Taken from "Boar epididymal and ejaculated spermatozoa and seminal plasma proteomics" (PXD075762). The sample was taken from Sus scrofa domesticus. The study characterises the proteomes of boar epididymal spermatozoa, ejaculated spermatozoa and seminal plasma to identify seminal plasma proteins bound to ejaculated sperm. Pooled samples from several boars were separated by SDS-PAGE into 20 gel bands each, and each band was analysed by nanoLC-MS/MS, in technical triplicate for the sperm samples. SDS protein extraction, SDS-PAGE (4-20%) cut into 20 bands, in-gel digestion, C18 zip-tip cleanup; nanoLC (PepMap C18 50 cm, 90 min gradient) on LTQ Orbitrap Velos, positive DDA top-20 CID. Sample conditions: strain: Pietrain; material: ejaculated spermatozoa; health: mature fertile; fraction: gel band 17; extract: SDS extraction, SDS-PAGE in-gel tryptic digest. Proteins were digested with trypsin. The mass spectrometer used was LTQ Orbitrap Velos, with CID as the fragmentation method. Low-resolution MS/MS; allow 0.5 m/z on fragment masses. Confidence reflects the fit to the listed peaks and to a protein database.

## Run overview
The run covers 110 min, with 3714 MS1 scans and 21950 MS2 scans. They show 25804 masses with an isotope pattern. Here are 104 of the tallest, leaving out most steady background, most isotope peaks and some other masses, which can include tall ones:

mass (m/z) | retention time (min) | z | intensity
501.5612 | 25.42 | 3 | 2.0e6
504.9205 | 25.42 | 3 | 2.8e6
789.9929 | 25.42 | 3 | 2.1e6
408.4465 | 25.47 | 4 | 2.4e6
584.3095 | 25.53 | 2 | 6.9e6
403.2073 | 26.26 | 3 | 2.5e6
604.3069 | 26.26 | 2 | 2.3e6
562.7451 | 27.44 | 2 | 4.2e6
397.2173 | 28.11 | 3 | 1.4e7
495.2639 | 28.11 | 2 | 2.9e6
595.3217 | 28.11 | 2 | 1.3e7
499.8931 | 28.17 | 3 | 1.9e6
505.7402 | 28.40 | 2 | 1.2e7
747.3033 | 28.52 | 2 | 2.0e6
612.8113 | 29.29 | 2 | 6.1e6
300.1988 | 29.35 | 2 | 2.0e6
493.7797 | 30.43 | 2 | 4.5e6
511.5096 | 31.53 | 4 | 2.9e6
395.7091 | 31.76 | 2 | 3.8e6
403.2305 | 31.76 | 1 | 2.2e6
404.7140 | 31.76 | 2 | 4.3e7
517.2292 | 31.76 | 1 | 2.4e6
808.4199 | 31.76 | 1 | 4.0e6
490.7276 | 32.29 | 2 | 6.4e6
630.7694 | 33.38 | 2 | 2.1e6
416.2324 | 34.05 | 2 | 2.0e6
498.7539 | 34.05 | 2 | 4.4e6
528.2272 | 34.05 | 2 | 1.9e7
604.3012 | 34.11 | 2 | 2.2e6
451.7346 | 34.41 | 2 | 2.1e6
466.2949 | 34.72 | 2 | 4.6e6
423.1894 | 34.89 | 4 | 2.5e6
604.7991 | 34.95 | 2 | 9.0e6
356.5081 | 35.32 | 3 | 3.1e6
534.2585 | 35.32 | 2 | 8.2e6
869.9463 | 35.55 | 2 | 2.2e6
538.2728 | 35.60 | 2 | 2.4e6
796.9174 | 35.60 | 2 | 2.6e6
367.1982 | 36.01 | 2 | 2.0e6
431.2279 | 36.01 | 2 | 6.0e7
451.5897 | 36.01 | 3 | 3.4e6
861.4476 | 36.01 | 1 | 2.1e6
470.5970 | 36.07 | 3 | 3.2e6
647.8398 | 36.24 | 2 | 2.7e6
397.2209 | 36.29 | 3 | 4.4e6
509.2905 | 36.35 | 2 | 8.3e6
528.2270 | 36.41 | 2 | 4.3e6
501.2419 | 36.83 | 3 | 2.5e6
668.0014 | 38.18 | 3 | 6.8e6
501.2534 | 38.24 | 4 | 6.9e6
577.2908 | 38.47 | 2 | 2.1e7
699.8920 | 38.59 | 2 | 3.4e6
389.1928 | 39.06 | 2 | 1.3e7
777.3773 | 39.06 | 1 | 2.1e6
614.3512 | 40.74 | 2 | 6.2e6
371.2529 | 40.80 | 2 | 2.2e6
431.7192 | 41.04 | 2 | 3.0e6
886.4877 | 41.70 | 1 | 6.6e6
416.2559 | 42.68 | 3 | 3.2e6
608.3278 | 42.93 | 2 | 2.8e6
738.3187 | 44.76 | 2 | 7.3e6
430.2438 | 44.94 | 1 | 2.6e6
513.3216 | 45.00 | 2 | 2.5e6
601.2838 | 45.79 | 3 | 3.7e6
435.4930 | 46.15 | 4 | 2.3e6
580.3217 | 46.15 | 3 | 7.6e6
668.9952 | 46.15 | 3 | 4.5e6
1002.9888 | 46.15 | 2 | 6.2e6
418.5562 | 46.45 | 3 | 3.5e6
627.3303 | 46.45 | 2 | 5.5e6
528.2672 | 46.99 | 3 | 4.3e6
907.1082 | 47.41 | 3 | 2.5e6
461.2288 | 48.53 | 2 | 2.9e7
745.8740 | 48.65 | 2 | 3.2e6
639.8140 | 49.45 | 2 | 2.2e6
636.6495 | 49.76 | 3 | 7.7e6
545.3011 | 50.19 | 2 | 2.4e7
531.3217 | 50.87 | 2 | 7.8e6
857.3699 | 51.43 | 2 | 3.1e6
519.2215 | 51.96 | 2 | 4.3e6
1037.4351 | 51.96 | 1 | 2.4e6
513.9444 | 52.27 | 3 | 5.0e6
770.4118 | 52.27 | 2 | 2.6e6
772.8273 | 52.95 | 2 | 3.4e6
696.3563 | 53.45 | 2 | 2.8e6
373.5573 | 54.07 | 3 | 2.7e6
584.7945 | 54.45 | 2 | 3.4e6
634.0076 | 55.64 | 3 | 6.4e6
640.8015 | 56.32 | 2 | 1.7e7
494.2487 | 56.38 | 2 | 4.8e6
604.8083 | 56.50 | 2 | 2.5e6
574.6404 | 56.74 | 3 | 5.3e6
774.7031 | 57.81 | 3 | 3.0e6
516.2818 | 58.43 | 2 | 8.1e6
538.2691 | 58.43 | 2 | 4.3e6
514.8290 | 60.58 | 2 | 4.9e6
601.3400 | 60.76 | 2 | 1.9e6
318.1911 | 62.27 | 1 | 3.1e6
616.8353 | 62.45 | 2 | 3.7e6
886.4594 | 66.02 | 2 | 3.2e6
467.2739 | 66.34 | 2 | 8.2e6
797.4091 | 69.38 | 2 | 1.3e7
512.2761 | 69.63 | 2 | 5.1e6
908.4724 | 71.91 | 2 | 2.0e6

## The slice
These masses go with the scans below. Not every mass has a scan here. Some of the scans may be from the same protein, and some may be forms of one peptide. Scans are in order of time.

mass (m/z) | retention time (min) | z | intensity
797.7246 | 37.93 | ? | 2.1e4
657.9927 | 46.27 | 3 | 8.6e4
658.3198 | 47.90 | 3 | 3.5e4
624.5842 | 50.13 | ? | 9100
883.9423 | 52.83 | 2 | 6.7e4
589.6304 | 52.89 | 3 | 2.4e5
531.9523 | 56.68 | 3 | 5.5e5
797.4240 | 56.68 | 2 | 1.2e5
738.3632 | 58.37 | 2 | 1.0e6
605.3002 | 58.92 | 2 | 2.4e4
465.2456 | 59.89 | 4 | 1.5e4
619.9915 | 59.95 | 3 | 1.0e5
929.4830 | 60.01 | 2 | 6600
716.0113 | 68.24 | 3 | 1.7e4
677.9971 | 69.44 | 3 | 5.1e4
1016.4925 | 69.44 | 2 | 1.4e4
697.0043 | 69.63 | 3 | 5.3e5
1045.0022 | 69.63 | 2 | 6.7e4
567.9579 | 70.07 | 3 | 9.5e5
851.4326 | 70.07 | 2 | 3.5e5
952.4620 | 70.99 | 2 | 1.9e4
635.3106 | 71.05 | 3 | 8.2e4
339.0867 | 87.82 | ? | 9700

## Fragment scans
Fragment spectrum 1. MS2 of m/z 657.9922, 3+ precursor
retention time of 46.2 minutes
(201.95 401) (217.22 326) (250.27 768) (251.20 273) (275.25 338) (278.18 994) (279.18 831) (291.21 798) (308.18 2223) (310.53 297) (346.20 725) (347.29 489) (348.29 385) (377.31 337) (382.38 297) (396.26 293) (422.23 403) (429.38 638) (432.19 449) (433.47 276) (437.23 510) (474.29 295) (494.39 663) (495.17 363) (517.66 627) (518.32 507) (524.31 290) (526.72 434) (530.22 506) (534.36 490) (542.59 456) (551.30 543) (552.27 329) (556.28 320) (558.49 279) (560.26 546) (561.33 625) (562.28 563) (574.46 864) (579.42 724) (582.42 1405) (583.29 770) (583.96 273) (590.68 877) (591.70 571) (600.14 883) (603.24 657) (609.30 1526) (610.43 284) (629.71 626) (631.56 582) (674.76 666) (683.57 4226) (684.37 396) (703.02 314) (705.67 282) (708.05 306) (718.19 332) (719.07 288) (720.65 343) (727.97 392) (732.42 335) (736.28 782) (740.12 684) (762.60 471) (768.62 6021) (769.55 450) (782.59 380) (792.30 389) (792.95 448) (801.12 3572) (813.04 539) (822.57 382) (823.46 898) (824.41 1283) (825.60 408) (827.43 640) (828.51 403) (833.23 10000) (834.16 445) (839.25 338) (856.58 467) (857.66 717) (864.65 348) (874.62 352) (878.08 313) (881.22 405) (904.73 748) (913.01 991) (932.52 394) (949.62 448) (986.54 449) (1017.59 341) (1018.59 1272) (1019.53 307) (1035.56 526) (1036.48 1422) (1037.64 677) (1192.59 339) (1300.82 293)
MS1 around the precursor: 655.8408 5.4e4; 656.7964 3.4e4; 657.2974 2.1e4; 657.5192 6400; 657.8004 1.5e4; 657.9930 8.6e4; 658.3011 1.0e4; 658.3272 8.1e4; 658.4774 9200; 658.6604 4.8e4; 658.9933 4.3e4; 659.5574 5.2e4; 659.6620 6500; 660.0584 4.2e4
Annotated peaks: 551.30 y5, 683.57 y13++, 768.62 y15++ +GL, 833.23 y16++ +E, 913.01 y17++ +C(+57.02), 609.30 y17+++, 308.18 b2 +FC(+57.02), 437.23 b3 +E, 574.46 y11-H2O++, 824.41 y16-NH3++ or y16-H2O++
First choice: FC(+57.02)EGLSILNRGSSGM(+15.99)TVK (very strong)
From: Major seminal plasma glycoprotein PSP-I (P35495)

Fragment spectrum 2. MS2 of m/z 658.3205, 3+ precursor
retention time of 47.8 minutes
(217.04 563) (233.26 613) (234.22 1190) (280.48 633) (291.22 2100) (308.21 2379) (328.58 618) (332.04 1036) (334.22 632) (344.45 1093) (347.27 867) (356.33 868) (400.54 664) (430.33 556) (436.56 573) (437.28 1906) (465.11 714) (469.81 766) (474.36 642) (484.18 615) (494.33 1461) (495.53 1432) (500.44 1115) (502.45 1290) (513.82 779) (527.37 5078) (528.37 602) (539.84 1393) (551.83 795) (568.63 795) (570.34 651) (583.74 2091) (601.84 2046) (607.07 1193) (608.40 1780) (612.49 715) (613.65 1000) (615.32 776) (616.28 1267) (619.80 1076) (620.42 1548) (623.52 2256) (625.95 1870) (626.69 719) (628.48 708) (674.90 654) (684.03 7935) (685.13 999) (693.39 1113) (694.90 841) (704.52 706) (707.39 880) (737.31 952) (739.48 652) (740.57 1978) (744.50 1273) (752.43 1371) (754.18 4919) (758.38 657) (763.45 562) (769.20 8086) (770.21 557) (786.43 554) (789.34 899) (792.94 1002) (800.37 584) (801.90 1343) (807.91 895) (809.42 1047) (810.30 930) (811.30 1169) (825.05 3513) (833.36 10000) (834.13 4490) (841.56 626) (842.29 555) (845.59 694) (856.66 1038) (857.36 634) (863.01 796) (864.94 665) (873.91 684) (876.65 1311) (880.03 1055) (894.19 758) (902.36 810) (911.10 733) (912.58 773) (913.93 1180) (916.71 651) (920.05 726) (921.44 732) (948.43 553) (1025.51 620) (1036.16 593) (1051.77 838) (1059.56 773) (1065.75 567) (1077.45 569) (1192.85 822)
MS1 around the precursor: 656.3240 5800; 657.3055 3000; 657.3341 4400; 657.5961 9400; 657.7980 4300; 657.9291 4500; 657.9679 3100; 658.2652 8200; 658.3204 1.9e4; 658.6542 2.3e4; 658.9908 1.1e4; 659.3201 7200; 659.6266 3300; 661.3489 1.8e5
Relative to scan 1, the neutral mass is about 0.98 Da heavier. Shared peaks include that scan's b2, b3, y13++ and y16++.
Annotated peaks: 347.27 y3 +TVK, 469.81 y9++, 527.37 y10++ +N(+0.98), 684.03 y13++ +SIL, 769.20 y15++ +GL, 833.36 y16++ +E, 308.21 b2 +FC(+57.02), 437.28 b3 +E, 620.42 y6-H2O, 707.39 y7-H2O, 494.33 y4 or b4, 740.57 b14++ or y14++, 913.93 b17++ or y17++
First choice: FC(+57.02)EGLSILN(+0.98)RGSSGM(+15.99)TVK (very strong)
From: Major seminal plasma glycoprotein PSP-I (P35495)

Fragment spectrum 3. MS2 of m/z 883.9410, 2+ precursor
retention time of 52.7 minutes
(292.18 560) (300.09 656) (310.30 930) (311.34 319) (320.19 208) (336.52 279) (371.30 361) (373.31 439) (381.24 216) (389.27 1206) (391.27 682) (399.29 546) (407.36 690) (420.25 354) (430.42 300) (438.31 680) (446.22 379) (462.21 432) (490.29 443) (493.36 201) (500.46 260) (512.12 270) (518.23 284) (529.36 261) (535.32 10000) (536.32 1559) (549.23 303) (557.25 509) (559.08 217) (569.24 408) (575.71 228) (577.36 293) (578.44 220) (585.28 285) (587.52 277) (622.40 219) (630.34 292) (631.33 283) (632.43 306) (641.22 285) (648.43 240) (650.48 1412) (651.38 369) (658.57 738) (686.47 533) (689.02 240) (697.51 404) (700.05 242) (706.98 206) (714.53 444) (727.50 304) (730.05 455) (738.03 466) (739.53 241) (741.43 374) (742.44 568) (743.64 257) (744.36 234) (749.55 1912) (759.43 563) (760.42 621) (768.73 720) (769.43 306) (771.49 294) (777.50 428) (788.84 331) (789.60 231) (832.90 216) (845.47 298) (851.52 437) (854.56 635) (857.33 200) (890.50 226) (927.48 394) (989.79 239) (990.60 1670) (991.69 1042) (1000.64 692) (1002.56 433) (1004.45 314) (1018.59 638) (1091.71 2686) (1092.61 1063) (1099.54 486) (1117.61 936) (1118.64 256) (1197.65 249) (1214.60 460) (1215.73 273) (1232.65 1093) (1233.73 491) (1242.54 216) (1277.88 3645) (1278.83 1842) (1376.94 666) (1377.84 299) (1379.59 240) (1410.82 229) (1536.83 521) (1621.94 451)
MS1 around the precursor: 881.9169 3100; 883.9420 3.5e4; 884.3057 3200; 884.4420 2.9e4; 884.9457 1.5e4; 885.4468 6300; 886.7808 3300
Annotated peaks: 310.30 y2 +YK, 438.31 y3 +K, 535.32 y4 +P, 650.48 y5 +D, 749.55 y6 +V, 990.60 y8 +LQ, 1091.71 y9 +T, 1277.88 y10 +W, 1376.94 y11 +V, 689.02 y11++, 1536.83 y12 +C(+57.02), 391.27 b3 +TEC(+57.02), 490.29 b4 +V, 777.50 b6 +WT, 890.50 b7 +L, 1018.59 b8 +Q, 1117.61 b9 +V, 1232.65 b10 +D, 632.43 y5-H2O, 373.31 b3-H2O, 759.43 b6-H2O, 1000.64 b8-H2O, 1099.54 b9-H2O, 1214.60 b10-H2O, 648.43 a5, 536.32 y4 iso1, 651.38 y5 iso1, 991.69 y8 iso1, 1092.61 y9 iso1, 1118.64 b9 iso1, 1233.73 b10 iso1, 1278.83 y10 iso1, 1377.84 y11 iso1
First choice: TEC(+57.02)VWTLQVDPKYK (very strong)
From: Major seminal plasma glycoprotein PSP-I (P35495)

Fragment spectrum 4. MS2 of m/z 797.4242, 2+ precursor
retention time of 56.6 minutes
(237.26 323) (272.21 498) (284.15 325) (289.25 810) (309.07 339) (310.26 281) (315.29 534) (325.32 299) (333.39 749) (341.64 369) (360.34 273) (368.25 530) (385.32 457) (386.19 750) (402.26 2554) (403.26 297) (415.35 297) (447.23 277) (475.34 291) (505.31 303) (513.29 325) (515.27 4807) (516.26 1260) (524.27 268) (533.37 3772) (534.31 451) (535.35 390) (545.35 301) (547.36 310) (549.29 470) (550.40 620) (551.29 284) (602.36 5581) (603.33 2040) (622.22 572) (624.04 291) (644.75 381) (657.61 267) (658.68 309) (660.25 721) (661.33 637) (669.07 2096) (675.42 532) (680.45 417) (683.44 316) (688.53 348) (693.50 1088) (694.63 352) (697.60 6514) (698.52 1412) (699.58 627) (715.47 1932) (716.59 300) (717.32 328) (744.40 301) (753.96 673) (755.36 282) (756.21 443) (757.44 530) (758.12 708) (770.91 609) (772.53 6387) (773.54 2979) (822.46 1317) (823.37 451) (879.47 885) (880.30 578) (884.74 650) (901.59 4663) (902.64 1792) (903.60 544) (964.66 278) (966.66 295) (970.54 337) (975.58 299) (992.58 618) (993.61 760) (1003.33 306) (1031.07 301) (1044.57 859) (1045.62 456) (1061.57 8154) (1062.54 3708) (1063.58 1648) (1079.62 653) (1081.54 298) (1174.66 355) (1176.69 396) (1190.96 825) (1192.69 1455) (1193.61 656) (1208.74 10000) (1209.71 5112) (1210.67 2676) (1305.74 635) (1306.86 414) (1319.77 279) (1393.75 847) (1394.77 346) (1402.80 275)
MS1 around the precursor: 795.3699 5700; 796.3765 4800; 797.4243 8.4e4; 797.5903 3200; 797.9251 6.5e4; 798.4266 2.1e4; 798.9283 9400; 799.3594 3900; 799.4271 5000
Annotated peaks: 289.25 y2 +NR, 402.26 y3 +L, 602.36 y5 +SI, 715.47 y6 +L, 772.53 y7 +G, 901.59 y8 +E, 1061.57 y9 +C(+57.02), 1208.74 y10 +F, 669.07 y11++ +K, 1393.75 y12 +G, 697.60 y12++, 753.96 y13++ +L, 533.37 b5, 693.50 b6 +C(+57.02), 822.46 b7 +E, 879.47 b8 +G, 992.58 b9 +L, 1079.62 b10 +S, 1192.69 b11 +I, 1305.74 b12 +L, 272.21 y2-NH3, 385.32 y3-NH3, 1044.57 y9-NH3, 1319.77 y11-NH3, 368.25 b4-H2O, 675.42 b6-H2O, 975.58 b9-NH3, 1174.66 b11-H2O, 1402.80 b13-NH3, 505.31 a5, 515.27 y4 or b5-H2O, 403.26 y3 iso1, 534.31 b5 iso1, 603.33 y5 iso1, 694.63 b6 iso1, 716.59 y6 iso1, 773.54 y7 iso1, 823.37 b7 iso1, 880.30 b8 iso1, 902.64 y8 iso1, 1045.62 y9-NH3 iso1, 1062.54 y9 iso1, 1193.61 b11 iso1, 1209.71 y10 iso1, 1306.86 b12 iso1, 1394.77 y12 iso1
First choice: SLGKFC(+57.02)EGLSILNR (very strong)
From: Major seminal plasma glycoprotein PSP-I (P35495)

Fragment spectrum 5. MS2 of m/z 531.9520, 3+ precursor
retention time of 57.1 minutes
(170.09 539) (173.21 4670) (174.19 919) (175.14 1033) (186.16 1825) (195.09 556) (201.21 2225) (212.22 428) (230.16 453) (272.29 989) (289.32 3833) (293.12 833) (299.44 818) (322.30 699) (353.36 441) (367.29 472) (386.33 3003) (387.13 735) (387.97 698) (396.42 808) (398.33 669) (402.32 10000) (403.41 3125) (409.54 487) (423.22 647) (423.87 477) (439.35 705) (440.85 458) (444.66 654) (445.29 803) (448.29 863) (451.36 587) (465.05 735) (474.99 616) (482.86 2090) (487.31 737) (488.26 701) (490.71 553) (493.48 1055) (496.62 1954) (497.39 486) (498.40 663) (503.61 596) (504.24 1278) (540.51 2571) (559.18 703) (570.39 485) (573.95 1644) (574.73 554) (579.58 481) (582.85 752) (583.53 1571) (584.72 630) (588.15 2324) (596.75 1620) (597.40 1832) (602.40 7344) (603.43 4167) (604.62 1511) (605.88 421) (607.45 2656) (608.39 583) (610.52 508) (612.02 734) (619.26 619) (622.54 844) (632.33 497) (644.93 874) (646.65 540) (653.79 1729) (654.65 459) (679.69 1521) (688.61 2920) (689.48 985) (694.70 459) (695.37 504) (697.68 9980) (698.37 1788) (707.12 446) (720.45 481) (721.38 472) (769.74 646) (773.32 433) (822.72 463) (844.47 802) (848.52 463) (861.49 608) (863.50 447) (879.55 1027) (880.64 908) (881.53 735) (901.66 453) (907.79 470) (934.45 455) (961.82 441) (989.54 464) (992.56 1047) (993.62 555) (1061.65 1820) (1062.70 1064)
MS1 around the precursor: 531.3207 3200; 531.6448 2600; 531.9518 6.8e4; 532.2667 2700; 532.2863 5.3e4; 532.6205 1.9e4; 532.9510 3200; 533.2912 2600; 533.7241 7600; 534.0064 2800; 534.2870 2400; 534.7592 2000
Same neutral mass as scan 4, at another charge. Shared peaks include that scan's b8, b9, y2, y3, y5, y8, y9 and y12++.
Annotated peaks: 175.14 y1 +R, 289.32 y2 +N, 402.32 y3 +L, 602.40 y5 +SI, 901.66 y8 +EGL, 451.36 y8++, 1061.65 y9 +C(+57.02), 697.68 y12++ +GKF, 201.21 b2 +SL, 386.33 b4 +GK, 879.55 b8, 992.56 b9 +L, 540.51 b10++ +S, 653.79 b12++ +IL, 272.29 y2-NH3, 498.40 y4-NH3, 688.61 y12-H2O++, 861.49 b8-H2O, 173.21 a2, 387.13 b4 iso1, 403.41 y3 iso1, 993.62 b9 iso1, 1062.70 y9 iso1
First choice: SLGKFC(+57.02)EGLSILNR (very strong)
From: Major seminal plasma glycoprotein PSP-I (P35495)

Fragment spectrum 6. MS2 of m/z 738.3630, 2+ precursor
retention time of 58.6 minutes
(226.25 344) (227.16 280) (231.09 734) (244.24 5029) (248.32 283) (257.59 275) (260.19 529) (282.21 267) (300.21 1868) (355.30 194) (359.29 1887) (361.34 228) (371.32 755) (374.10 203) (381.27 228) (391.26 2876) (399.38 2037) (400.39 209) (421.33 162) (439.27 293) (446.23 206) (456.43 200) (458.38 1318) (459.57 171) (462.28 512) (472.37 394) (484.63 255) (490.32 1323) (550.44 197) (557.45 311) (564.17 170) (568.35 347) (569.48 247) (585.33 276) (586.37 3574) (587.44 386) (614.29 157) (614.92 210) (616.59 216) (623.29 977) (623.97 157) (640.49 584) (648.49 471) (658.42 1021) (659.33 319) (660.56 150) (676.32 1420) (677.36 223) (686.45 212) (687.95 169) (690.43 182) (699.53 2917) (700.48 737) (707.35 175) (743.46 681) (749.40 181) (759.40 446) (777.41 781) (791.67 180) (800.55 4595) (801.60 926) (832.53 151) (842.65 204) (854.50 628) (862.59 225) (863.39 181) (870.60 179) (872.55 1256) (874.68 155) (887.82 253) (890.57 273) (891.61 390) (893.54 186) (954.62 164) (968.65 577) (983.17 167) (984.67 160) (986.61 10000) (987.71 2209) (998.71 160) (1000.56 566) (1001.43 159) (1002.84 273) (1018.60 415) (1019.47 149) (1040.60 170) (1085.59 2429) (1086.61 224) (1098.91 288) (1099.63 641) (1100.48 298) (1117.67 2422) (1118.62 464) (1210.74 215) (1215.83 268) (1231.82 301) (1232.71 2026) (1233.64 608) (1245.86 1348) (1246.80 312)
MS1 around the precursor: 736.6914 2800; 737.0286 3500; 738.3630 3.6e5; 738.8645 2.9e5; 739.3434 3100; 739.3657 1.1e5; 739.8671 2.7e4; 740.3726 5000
Against scan 3, this peptide measures about 291.16 Da lighter. Recurring here: scan 3's b3, b4, b6, b7, b8, b9 and b10. Shifted by that mass: that scan's y4 to 244.24 (y2 here), y5 to 359.29 (y3 here), y6 to 458.38 (y4 here), y8 to 699.53 (y6 here), y9 to 800.55 (y7 here).
Annotated peaks: 244.24 y2 +PK, 359.29 y3 +D, 458.38 y4 +V, 586.37 y5 +Q, 699.53 y6 +L, 800.55 y7 +T, 986.61 y8 +W, 1085.59 y9 +V, 1245.86 y10 +C(+57.02), 623.29 y10++, 391.26 b3 +TEC(+57.02), 490.32 b4 +V, 676.32 b5 +W, 777.41 b6 +T, 890.57 b7 +L, 1018.60 b8 +Q, 1117.67 b9 +V, 1232.71 b10 +D, 226.25 y2-H2O, 568.35 y5-H2O, 968.65 y8-H2O, 472.37 b4-H2O, 658.42 b5-H2O, 759.40 b6-H2O, 872.55 b7-H2O, 1000.56 b8-H2O, 1099.63 b9-H2O, 462.28 a4, 459.57 y4 iso1, 587.44 y5 iso1, 659.33 b5-H2O iso1, 677.36 b5 iso1, 700.48 y6 iso1, 801.60 y7 iso1, 987.71 y8 iso1, 1001.43 b8-H2O iso1, 1019.47 b8 iso1, 1086.61 y9 iso1, 1100.48 b9-H2O iso1, 1118.62 b9 iso1, 1233.64 b10 iso1, 1246.80 y10 iso1
First choice: TEC(+57.02)VWTLQVDPK (very strong)
From: Major seminal plasma glycoprotein PSP-I (P35495)

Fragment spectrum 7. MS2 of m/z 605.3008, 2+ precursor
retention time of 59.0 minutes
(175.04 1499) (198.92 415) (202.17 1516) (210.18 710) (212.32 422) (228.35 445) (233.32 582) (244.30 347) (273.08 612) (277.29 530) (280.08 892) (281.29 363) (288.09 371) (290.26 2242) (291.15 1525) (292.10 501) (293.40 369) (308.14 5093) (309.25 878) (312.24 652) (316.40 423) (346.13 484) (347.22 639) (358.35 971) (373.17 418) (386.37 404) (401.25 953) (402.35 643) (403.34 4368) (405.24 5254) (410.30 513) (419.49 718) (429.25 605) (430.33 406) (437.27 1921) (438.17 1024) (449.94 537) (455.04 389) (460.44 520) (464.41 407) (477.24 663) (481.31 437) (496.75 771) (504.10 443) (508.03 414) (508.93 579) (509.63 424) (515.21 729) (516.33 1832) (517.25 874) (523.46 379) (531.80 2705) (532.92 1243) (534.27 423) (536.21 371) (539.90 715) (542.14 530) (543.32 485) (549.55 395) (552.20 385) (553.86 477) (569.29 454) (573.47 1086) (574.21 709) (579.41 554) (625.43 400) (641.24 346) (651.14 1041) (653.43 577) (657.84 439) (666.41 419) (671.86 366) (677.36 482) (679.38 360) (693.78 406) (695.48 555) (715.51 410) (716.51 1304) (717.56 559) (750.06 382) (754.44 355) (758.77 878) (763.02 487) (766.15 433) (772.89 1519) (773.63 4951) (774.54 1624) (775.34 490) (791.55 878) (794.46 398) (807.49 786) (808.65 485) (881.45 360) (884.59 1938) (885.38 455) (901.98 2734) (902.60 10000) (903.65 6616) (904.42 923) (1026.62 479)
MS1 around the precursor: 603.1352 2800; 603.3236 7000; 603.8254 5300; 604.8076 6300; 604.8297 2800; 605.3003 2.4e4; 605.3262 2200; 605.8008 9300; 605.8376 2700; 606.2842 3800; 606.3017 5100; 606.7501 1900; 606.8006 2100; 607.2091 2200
Relative to scan 1, the neutral mass is about 762.37 Da lighter. The peaks in common include scan 1's b2 and b3. Moved by the same mass, divided by the ion's charge: scan 1's y17++ to 531.80 (y9++ here).
Annotated peaks: 290.26 y2 +N(+0.98)R, 403.34 y3 +L, 516.33 y4 +I, 716.51 y6 +LS, 773.63 y7 +G, 902.60 y8 +E, 531.80 y9++ +C(+57.02), 308.14 b2 +FC(+57.02), 437.27 b3 +E, 807.49 b7, 884.59 y8-H2O, 280.08 a2, 717.56 y6 iso1, 774.54 y7 iso1, 808.65 b7 iso1, 903.65 y8 iso1
First choice: FC(+57.02)EGLSILN(+0.98)R (very strong)
From: Major seminal plasma glycoprotein PSP-I (P35495)

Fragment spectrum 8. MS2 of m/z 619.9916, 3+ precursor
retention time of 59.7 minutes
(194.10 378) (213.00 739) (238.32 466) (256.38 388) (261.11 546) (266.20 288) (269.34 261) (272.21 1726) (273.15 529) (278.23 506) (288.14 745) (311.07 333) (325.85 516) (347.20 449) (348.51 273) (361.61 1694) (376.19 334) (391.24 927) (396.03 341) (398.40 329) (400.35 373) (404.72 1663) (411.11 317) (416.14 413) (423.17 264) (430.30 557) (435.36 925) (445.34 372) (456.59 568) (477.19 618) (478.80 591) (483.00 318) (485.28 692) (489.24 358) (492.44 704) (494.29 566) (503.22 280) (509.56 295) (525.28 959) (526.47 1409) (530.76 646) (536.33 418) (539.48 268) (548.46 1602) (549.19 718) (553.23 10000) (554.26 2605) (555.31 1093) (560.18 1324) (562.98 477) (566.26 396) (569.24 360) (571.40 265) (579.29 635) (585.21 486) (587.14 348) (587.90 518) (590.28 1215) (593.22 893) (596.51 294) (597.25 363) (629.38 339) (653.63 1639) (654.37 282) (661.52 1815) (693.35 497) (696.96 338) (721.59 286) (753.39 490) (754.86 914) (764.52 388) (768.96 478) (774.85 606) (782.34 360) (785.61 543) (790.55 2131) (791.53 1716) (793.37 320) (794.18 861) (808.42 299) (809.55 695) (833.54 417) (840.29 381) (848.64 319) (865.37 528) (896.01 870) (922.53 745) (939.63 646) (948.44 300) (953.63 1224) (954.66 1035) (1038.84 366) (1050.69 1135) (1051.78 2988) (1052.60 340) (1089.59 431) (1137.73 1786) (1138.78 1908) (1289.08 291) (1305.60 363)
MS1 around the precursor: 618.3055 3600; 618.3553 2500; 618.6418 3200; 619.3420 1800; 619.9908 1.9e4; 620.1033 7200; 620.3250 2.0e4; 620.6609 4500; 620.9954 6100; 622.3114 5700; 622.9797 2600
Annotated peaks: 435.36 y3 +FLR, 548.46 y4 +I, 661.52 y5 +I, 790.55 y6 +E, 953.63 y7 +Y, 1050.69 y8 +P, 1137.73 y9 +S, 653.63 y11++ +PA, 794.18 y14++ +SGH, 272.21 b2 +RD, 553.23 b5 +SGH, 361.61 b7++ +PA, 808.42 b8 +S, 404.72 b8++, 536.33 b5-NH3, 590.28 b11-H2O++, 525.28 a5, 554.26 b5 iso1
First choice: RDSGHPASPYEIIFLR (very strong)
From: Major seminal plasma glycoprotein PSP-I (P35495)

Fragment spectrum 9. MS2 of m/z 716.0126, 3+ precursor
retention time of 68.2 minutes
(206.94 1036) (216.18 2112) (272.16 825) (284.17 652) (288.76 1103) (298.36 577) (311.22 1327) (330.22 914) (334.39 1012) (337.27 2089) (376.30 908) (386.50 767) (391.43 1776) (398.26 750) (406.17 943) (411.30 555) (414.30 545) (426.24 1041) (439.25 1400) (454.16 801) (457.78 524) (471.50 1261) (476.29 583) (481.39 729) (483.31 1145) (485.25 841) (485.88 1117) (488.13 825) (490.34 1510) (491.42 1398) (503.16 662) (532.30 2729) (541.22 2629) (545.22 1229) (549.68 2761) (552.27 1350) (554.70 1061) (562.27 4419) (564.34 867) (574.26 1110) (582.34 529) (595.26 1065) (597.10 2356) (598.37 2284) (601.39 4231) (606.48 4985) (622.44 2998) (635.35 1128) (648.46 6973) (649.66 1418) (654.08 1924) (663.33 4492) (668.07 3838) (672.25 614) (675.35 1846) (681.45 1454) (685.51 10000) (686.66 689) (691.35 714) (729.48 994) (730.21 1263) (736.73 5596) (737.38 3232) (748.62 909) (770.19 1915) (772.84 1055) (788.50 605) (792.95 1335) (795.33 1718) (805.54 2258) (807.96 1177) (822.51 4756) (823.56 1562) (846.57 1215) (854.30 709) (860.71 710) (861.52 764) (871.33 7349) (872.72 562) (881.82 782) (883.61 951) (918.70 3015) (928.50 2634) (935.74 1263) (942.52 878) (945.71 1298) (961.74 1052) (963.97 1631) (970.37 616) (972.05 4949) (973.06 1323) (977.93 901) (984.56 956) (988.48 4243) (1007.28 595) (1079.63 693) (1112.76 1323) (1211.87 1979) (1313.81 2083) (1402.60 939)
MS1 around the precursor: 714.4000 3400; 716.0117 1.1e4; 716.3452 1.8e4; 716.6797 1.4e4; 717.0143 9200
Annotated peaks: 406.17 y4, 562.27 y5 +R, 675.35 y6 +L, 822.51 y7 +F, 454.16 b4, 622.44 b6 +PA, 485.25 b9++ +SPY, 549.68 b10++ +E, 606.48 b11++ +I, 736.73 b13++ +IF, 792.95 b14++ +L, 871.33 b15++ +R, 928.50 b16++ +D, 972.05 b17++ +S, 648.46 b17+++, 545.22 y5-NH3, 805.54 y7-NH3, 788.50 b8-H2O, 476.29 b9-H2O++, 654.08 b12-H2O++, 935.74 y8 or y17-NH3++, 823.56 y7 iso1
First choice: D(+57.02)SGHPASPYEIIFLRDSQG (weak); else DSGH(+57.02)PASPYEIIFLRDSQG (very weak)
The site of the modification is ambiguous.
From: Major seminal plasma glycoprotein PSP-I (P35495), if the peptide is right

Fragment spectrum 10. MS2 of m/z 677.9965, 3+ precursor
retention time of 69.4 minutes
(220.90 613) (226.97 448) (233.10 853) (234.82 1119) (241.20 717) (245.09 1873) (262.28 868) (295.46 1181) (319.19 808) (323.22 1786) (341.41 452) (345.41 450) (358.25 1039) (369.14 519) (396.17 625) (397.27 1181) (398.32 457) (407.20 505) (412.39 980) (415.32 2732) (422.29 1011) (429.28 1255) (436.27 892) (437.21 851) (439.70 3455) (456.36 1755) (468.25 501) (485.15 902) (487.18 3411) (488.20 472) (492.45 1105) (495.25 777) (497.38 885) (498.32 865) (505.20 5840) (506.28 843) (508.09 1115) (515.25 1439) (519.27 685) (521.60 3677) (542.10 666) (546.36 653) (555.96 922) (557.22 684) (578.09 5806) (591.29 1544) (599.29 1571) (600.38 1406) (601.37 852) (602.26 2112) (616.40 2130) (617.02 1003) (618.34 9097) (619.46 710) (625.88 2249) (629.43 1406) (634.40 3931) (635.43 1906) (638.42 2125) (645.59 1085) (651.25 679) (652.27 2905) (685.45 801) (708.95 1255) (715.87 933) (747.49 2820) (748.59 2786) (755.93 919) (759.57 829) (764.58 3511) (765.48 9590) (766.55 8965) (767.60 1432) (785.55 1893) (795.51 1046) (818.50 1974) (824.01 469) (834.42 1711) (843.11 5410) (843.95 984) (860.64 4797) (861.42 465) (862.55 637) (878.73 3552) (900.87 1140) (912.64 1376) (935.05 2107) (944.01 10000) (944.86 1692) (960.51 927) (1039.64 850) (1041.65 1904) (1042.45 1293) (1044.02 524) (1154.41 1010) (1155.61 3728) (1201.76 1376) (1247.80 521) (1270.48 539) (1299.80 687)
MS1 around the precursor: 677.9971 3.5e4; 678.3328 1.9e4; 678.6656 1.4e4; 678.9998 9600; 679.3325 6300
Annotated peaks: 505.20 y4, 618.34 y5 +L, 765.48 y6 +F, 878.73 y7 +I, 439.70 y7++, 818.50 y14++, 397.27 b4, 652.27 b7 +PAS, 521.60 b10++ +PYE, 1154.41 b11 +I, 578.09 b11++, 634.40 b12++ +I, 764.58 b14++ +FL, 747.49 y6-H2O, 369.14 a4, 506.28 y4 iso1, 619.46 y5 iso1
First choice: DSGHPASPYEIIFLRDSQ (strong)
From: Major seminal plasma glycoprotein PSP-I (P35495)

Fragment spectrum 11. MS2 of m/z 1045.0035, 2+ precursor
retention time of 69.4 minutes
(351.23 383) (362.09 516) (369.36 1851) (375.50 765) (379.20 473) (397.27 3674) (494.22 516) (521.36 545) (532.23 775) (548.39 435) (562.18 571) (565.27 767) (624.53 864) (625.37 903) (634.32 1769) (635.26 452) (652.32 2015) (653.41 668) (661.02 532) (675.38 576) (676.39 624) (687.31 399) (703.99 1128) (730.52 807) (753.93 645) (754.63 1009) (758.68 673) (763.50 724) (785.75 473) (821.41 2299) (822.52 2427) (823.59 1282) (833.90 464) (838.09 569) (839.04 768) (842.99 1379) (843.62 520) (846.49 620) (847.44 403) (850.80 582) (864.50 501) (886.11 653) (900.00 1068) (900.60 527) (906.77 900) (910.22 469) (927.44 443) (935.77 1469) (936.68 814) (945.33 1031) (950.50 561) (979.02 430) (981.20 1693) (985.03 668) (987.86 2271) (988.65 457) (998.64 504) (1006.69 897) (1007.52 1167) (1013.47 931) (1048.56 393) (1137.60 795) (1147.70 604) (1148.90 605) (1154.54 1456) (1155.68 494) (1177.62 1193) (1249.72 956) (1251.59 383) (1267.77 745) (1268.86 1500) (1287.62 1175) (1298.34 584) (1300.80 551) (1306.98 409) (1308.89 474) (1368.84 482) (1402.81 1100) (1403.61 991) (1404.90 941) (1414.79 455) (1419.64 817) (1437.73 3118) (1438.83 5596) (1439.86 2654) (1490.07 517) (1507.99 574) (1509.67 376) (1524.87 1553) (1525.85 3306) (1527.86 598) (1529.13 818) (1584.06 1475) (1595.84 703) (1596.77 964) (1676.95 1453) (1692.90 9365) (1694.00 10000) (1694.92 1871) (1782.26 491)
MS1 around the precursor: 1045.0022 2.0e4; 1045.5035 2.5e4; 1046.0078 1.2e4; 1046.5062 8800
Relative to scan 10, this peptide measures about 57.02 Da heavier. The peaks in common include scan 10's b4, b7 and b11. Moved by the same mass: that scan's y4 to 562.18 (y5 here), y5 to 675.38 (y6 here), y6 to 822.52 (y7 here).
Annotated peaks: 562.18 y5, 675.38 y6 +L, 822.52 y7 +F, 1048.56 y9 +II, 1177.62 y10 +E, 1437.73 y12 +PY, 1524.87 y13 +S, 1595.84 y14 +A, 1692.90 y15 +P, 987.86 y18++ +SGH, 397.27 b4, 494.22 b5 +P, 565.27 b6 +A, 652.32 b7 +S, 1154.54 b11, 1267.77 b12 +I, 1414.79 b13 +F, 1527.86 b14 +L, 900.00 b16++ +RD, 1007.52 b18++ +SQ, 379.20 b4-H2O, 634.32 b7-H2O, 1249.72 b12-H2O, 1509.67 b14-H2O, 369.36 a4, 1013.47 a10, 635.26 b7-H2O iso1, 653.41 b7 iso1, 823.59 y7 iso1, 1155.68 b11 iso1, 1694.00 y15 iso1
First choice: DSGHPASPYEIIFLRDSQG (very strong)
From: Major seminal plasma glycoprotein PSP-I (P35495)

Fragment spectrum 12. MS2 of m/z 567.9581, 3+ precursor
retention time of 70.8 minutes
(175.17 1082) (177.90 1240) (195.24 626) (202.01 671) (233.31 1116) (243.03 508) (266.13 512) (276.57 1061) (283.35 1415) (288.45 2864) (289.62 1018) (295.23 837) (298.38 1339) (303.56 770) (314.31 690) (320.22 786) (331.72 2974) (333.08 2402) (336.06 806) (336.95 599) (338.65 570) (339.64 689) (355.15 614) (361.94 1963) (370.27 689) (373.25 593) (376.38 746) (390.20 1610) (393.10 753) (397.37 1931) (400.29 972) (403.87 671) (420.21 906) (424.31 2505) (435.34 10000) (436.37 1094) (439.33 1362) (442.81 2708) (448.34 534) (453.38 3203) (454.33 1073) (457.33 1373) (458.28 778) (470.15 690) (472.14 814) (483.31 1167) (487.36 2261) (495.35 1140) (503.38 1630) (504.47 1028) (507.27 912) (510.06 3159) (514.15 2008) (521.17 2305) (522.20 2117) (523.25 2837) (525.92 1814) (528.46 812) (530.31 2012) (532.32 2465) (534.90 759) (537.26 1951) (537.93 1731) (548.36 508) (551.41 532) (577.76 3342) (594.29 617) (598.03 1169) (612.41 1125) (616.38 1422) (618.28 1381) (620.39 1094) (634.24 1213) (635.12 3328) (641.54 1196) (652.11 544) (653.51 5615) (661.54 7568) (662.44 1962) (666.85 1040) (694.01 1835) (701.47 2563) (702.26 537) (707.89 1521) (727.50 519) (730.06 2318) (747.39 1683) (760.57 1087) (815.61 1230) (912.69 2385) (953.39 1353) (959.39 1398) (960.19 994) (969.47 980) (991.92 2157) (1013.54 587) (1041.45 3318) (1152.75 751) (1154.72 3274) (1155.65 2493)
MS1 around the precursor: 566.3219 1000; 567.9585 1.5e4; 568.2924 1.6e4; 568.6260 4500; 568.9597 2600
Against scan 8, this peptide measures about 156.10 Da lighter. The peaks in common include scan 8's y3, y5 and y11++. Shifted by that mass, divided by the ion's charge: that scan's b5 to 397.37 (b4 here), b7++ to 283.35 (b6++ here).
Annotated peaks: 288.45 y2 +LR, 435.34 y3 +F, 661.54 y5 +II, 525.92 y8++ +PYE, 653.51 y11++ +PAS, 397.37 b4, 283.35 b6++ +PA, 912.69 b9 +SPY, 1041.45 b10 +E, 1154.72 b11 +I, 577.76 b11++, 707.89 b13++ +IF, 175.17 y1 or a2, 436.37 y3 iso1, 662.44 y5 iso1, 1155.65 b11 iso1
First choice: DSGHPASPYEIIFLR (very strong)
From: Major seminal plasma glycoprotein PSP-I (P35495)

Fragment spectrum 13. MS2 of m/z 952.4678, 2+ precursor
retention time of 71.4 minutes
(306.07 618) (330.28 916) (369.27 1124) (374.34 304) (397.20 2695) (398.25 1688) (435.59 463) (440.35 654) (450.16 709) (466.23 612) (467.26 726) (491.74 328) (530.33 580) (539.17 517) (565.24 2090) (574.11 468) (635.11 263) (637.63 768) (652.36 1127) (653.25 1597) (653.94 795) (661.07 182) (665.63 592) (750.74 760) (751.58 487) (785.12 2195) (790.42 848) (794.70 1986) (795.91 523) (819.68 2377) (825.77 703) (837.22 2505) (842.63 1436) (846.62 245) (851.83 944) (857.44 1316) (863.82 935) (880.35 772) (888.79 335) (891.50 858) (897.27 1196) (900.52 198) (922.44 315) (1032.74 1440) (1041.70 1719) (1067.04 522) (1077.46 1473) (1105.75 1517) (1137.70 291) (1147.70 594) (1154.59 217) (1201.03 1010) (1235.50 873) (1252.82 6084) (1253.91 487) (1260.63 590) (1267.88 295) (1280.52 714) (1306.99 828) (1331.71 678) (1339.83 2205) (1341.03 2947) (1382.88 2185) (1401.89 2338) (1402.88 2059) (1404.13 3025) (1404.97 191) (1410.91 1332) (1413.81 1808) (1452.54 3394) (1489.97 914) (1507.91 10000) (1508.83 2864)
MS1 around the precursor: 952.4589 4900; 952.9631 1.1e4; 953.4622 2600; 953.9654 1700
Relative to scan 10, this peptide measures about 128.05 Da lighter. The peaks in common include scan 10's b4, b7 and b11. Moved by the same mass: scan 10's y6 to 637.63 (y5 here), y7 to 750.74 (y6 here).
Annotated peaks: 637.63 y5, 750.74 y6 +I, 863.82 y7 +I, 1252.82 y10 +PYE, 1339.83 y11 +S, 1410.91 y12 +A, 1507.91 y13 +P, 851.83 y15++ +GH, 397.20 b4, 565.24 b6 +PA, 652.36 b7 +S, 1041.70 b10 +PYE, 1154.59 b11 +I, 1267.88 b12 +I, 846.62 y7-NH3, 1137.70 y9-H2O, 1489.97 y13-H2O, 369.27 a4, 466.23 a5, 842.63 b15++ or y15-H2O++, 1253.91 y10 iso1, 1508.83 y13 iso1
First choice: DSGHPASPYEIIFLRDS (strong)
From: Major seminal plasma glycoprotein PSP-I (P35495)

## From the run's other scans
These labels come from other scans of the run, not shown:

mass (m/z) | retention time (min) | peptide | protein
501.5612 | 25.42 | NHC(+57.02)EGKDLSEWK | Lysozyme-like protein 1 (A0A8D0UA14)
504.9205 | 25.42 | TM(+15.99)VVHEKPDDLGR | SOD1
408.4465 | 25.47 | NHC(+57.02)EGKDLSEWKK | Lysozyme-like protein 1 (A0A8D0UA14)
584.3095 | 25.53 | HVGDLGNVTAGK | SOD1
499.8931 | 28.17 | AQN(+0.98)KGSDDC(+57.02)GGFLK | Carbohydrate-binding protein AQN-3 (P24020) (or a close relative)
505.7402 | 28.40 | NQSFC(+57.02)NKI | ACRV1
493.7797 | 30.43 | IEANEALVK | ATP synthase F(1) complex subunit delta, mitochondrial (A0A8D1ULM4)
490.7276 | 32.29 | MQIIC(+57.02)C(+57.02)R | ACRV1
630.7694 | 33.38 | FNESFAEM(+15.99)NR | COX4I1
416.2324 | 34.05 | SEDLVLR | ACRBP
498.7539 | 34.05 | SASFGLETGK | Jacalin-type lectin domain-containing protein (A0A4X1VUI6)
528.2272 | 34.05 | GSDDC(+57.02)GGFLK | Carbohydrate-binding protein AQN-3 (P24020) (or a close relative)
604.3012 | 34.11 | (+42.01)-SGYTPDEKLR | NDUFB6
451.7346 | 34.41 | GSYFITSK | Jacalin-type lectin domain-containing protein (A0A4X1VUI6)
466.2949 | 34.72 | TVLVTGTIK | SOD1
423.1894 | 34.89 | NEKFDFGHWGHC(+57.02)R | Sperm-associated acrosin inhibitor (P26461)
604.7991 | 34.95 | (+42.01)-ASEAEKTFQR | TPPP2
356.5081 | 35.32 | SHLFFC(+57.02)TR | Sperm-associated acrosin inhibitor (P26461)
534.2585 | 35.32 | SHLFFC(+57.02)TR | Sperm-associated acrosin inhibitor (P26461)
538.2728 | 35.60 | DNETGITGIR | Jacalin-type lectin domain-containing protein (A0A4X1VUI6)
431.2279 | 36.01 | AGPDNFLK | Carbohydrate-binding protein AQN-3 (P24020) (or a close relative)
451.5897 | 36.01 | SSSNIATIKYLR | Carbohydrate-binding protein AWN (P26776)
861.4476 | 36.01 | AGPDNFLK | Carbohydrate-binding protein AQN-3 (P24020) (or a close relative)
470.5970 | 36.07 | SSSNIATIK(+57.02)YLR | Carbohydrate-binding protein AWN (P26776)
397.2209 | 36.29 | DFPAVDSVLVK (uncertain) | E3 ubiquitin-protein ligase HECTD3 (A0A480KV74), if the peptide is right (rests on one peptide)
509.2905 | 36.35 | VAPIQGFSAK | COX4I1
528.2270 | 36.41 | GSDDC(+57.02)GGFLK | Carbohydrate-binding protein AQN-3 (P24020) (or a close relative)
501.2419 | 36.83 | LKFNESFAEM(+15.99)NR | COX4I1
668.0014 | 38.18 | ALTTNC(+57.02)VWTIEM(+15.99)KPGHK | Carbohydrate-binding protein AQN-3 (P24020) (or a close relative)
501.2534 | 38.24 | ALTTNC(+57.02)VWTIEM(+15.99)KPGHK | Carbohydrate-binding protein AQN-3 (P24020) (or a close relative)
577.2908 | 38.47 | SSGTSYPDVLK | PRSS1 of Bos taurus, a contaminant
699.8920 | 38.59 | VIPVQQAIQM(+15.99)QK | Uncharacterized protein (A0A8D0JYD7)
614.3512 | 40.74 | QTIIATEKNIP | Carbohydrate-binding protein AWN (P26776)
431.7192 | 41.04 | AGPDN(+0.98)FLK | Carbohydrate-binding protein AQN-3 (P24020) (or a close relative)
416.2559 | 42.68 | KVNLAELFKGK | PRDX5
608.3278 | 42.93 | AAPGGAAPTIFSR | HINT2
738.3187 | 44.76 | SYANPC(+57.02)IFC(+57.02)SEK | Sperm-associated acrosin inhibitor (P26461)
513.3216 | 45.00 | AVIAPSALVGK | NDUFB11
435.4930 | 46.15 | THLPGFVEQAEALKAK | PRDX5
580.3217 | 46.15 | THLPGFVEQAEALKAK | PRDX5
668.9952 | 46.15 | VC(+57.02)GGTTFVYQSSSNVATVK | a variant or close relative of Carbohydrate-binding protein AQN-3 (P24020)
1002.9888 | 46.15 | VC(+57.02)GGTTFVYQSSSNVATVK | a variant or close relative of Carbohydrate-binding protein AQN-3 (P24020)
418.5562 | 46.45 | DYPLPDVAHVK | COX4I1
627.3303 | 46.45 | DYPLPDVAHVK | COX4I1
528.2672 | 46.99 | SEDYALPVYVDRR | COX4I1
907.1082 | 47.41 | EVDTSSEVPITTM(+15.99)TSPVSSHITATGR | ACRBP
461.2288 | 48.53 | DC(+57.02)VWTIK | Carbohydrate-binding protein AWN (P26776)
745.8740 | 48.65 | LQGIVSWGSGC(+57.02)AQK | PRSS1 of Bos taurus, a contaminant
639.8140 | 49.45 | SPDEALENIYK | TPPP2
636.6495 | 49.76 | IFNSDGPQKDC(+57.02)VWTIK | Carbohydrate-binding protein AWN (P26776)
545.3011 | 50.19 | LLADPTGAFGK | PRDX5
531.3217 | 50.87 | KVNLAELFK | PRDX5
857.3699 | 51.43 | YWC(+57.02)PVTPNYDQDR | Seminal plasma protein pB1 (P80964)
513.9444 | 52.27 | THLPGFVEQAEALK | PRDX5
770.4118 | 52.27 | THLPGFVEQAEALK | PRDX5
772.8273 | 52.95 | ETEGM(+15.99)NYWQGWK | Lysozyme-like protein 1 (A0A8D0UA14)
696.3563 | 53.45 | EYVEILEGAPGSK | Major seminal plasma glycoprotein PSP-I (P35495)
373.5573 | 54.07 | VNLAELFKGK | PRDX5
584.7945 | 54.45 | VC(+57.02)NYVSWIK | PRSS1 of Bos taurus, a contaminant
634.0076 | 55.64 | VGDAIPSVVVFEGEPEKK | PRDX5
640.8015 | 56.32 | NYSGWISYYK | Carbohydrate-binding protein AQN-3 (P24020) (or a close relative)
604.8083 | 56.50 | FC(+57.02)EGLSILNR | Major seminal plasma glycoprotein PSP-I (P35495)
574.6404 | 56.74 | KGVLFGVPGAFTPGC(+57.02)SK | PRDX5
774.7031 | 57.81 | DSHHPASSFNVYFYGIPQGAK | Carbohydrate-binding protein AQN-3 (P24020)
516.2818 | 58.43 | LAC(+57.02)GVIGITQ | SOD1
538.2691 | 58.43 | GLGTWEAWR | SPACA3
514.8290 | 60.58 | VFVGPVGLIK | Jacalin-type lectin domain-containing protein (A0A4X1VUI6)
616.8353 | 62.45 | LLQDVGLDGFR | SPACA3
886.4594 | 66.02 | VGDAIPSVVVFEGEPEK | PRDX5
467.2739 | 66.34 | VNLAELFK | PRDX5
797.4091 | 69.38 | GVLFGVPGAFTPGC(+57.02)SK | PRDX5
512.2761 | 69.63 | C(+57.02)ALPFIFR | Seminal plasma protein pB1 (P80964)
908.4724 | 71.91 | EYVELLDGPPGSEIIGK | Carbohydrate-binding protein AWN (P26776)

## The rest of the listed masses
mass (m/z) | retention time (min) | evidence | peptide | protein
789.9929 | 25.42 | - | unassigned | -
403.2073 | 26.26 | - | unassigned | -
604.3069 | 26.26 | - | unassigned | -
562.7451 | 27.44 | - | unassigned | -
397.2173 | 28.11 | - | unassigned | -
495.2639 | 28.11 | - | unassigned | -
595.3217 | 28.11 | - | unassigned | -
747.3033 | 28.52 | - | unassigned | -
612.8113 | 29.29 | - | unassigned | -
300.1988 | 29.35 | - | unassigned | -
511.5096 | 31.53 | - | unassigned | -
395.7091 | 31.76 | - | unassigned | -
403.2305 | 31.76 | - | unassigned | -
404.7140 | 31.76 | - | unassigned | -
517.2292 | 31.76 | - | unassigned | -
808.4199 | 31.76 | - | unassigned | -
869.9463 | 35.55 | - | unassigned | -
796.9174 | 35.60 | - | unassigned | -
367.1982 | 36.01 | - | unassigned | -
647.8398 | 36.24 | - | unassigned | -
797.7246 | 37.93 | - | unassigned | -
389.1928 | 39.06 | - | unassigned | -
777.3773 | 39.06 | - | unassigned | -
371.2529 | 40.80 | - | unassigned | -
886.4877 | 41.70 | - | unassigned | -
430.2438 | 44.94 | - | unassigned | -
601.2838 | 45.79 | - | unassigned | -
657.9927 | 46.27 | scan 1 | FC(+57.02)EGLSILNRGSSGM(+15.99)TVK | Major seminal plasma glycoprotein PSP-I (P35495)
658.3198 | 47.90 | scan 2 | FC(+57.02)EGLSILN(+0.98)RGSSGM(+15.99)TVK | Major seminal plasma glycoprotein PSP-I (P35495)
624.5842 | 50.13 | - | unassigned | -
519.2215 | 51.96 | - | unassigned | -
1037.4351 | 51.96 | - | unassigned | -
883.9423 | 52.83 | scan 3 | TEC(+57.02)VWTLQVDPKYK | Major seminal plasma glycoprotein PSP-I (P35495)
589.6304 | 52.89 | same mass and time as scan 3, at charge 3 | TEC(+57.02)VWTLQVDPKYK | Major seminal plasma glycoprotein PSP-I (P35495)
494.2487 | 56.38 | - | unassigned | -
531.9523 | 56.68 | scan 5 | SLGKFC(+57.02)EGLSILNR | Major seminal plasma glycoprotein PSP-I (P35495)
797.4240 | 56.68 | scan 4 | SLGKFC(+57.02)EGLSILNR | Major seminal plasma glycoprotein PSP-I (P35495)
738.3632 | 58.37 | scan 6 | TEC(+57.02)VWTLQVDPK | Major seminal plasma glycoprotein PSP-I (P35495)
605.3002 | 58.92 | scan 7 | FC(+57.02)EGLSILN(+0.98)R | Major seminal plasma glycoprotein PSP-I (P35495)
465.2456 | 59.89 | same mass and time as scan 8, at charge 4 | RDSGHPASPYEIIFLR | Major seminal plasma glycoprotein PSP-I (P35495)
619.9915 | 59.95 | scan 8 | RDSGHPASPYEIIFLR | Major seminal plasma glycoprotein PSP-I (P35495)
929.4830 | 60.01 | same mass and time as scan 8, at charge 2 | RDSGHPASPYEIIFLR | Major seminal plasma glycoprotein PSP-I (P35495)
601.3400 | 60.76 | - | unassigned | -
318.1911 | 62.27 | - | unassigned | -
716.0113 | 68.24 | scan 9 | D(+57.02)SGHPASPYEIIFLRDSQG (only a guess) | Major seminal plasma glycoprotein PSP-I (P35495), if the peptide is right
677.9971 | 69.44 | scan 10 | DSGHPASPYEIIFLRDSQ | Major seminal plasma glycoprotein PSP-I (P35495)
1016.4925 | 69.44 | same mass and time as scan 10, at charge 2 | DSGHPASPYEIIFLRDSQ | Major seminal plasma glycoprotein PSP-I (P35495)
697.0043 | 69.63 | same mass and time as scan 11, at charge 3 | DSGHPASPYEIIFLRDSQG | Major seminal plasma glycoprotein PSP-I (P35495)
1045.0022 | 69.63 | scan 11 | DSGHPASPYEIIFLRDSQG | Major seminal plasma glycoprotein PSP-I (P35495)
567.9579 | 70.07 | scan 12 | DSGHPASPYEIIFLR | Major seminal plasma glycoprotein PSP-I (P35495)
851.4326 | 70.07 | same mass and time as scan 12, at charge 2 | DSGHPASPYEIIFLR | Major seminal plasma glycoprotein PSP-I (P35495)
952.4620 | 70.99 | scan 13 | DSGHPASPYEIIFLRDS | Major seminal plasma glycoprotein PSP-I (P35495)
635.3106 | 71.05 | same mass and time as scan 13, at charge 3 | DSGHPASPYEIIFLRDS | Major seminal plasma glycoprotein PSP-I (P35495)
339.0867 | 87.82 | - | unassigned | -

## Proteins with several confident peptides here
- Scans 1, 2, 3, 4, 5, 6, 7, 8, 10, 11, 12 and 13: 10 peptides of Major seminal plasma glycoprotein PSP-I (P35495). These scans cover residues 49-62, 90-111 and 114-133 of its 133 residues. Scan 9 may belong here too.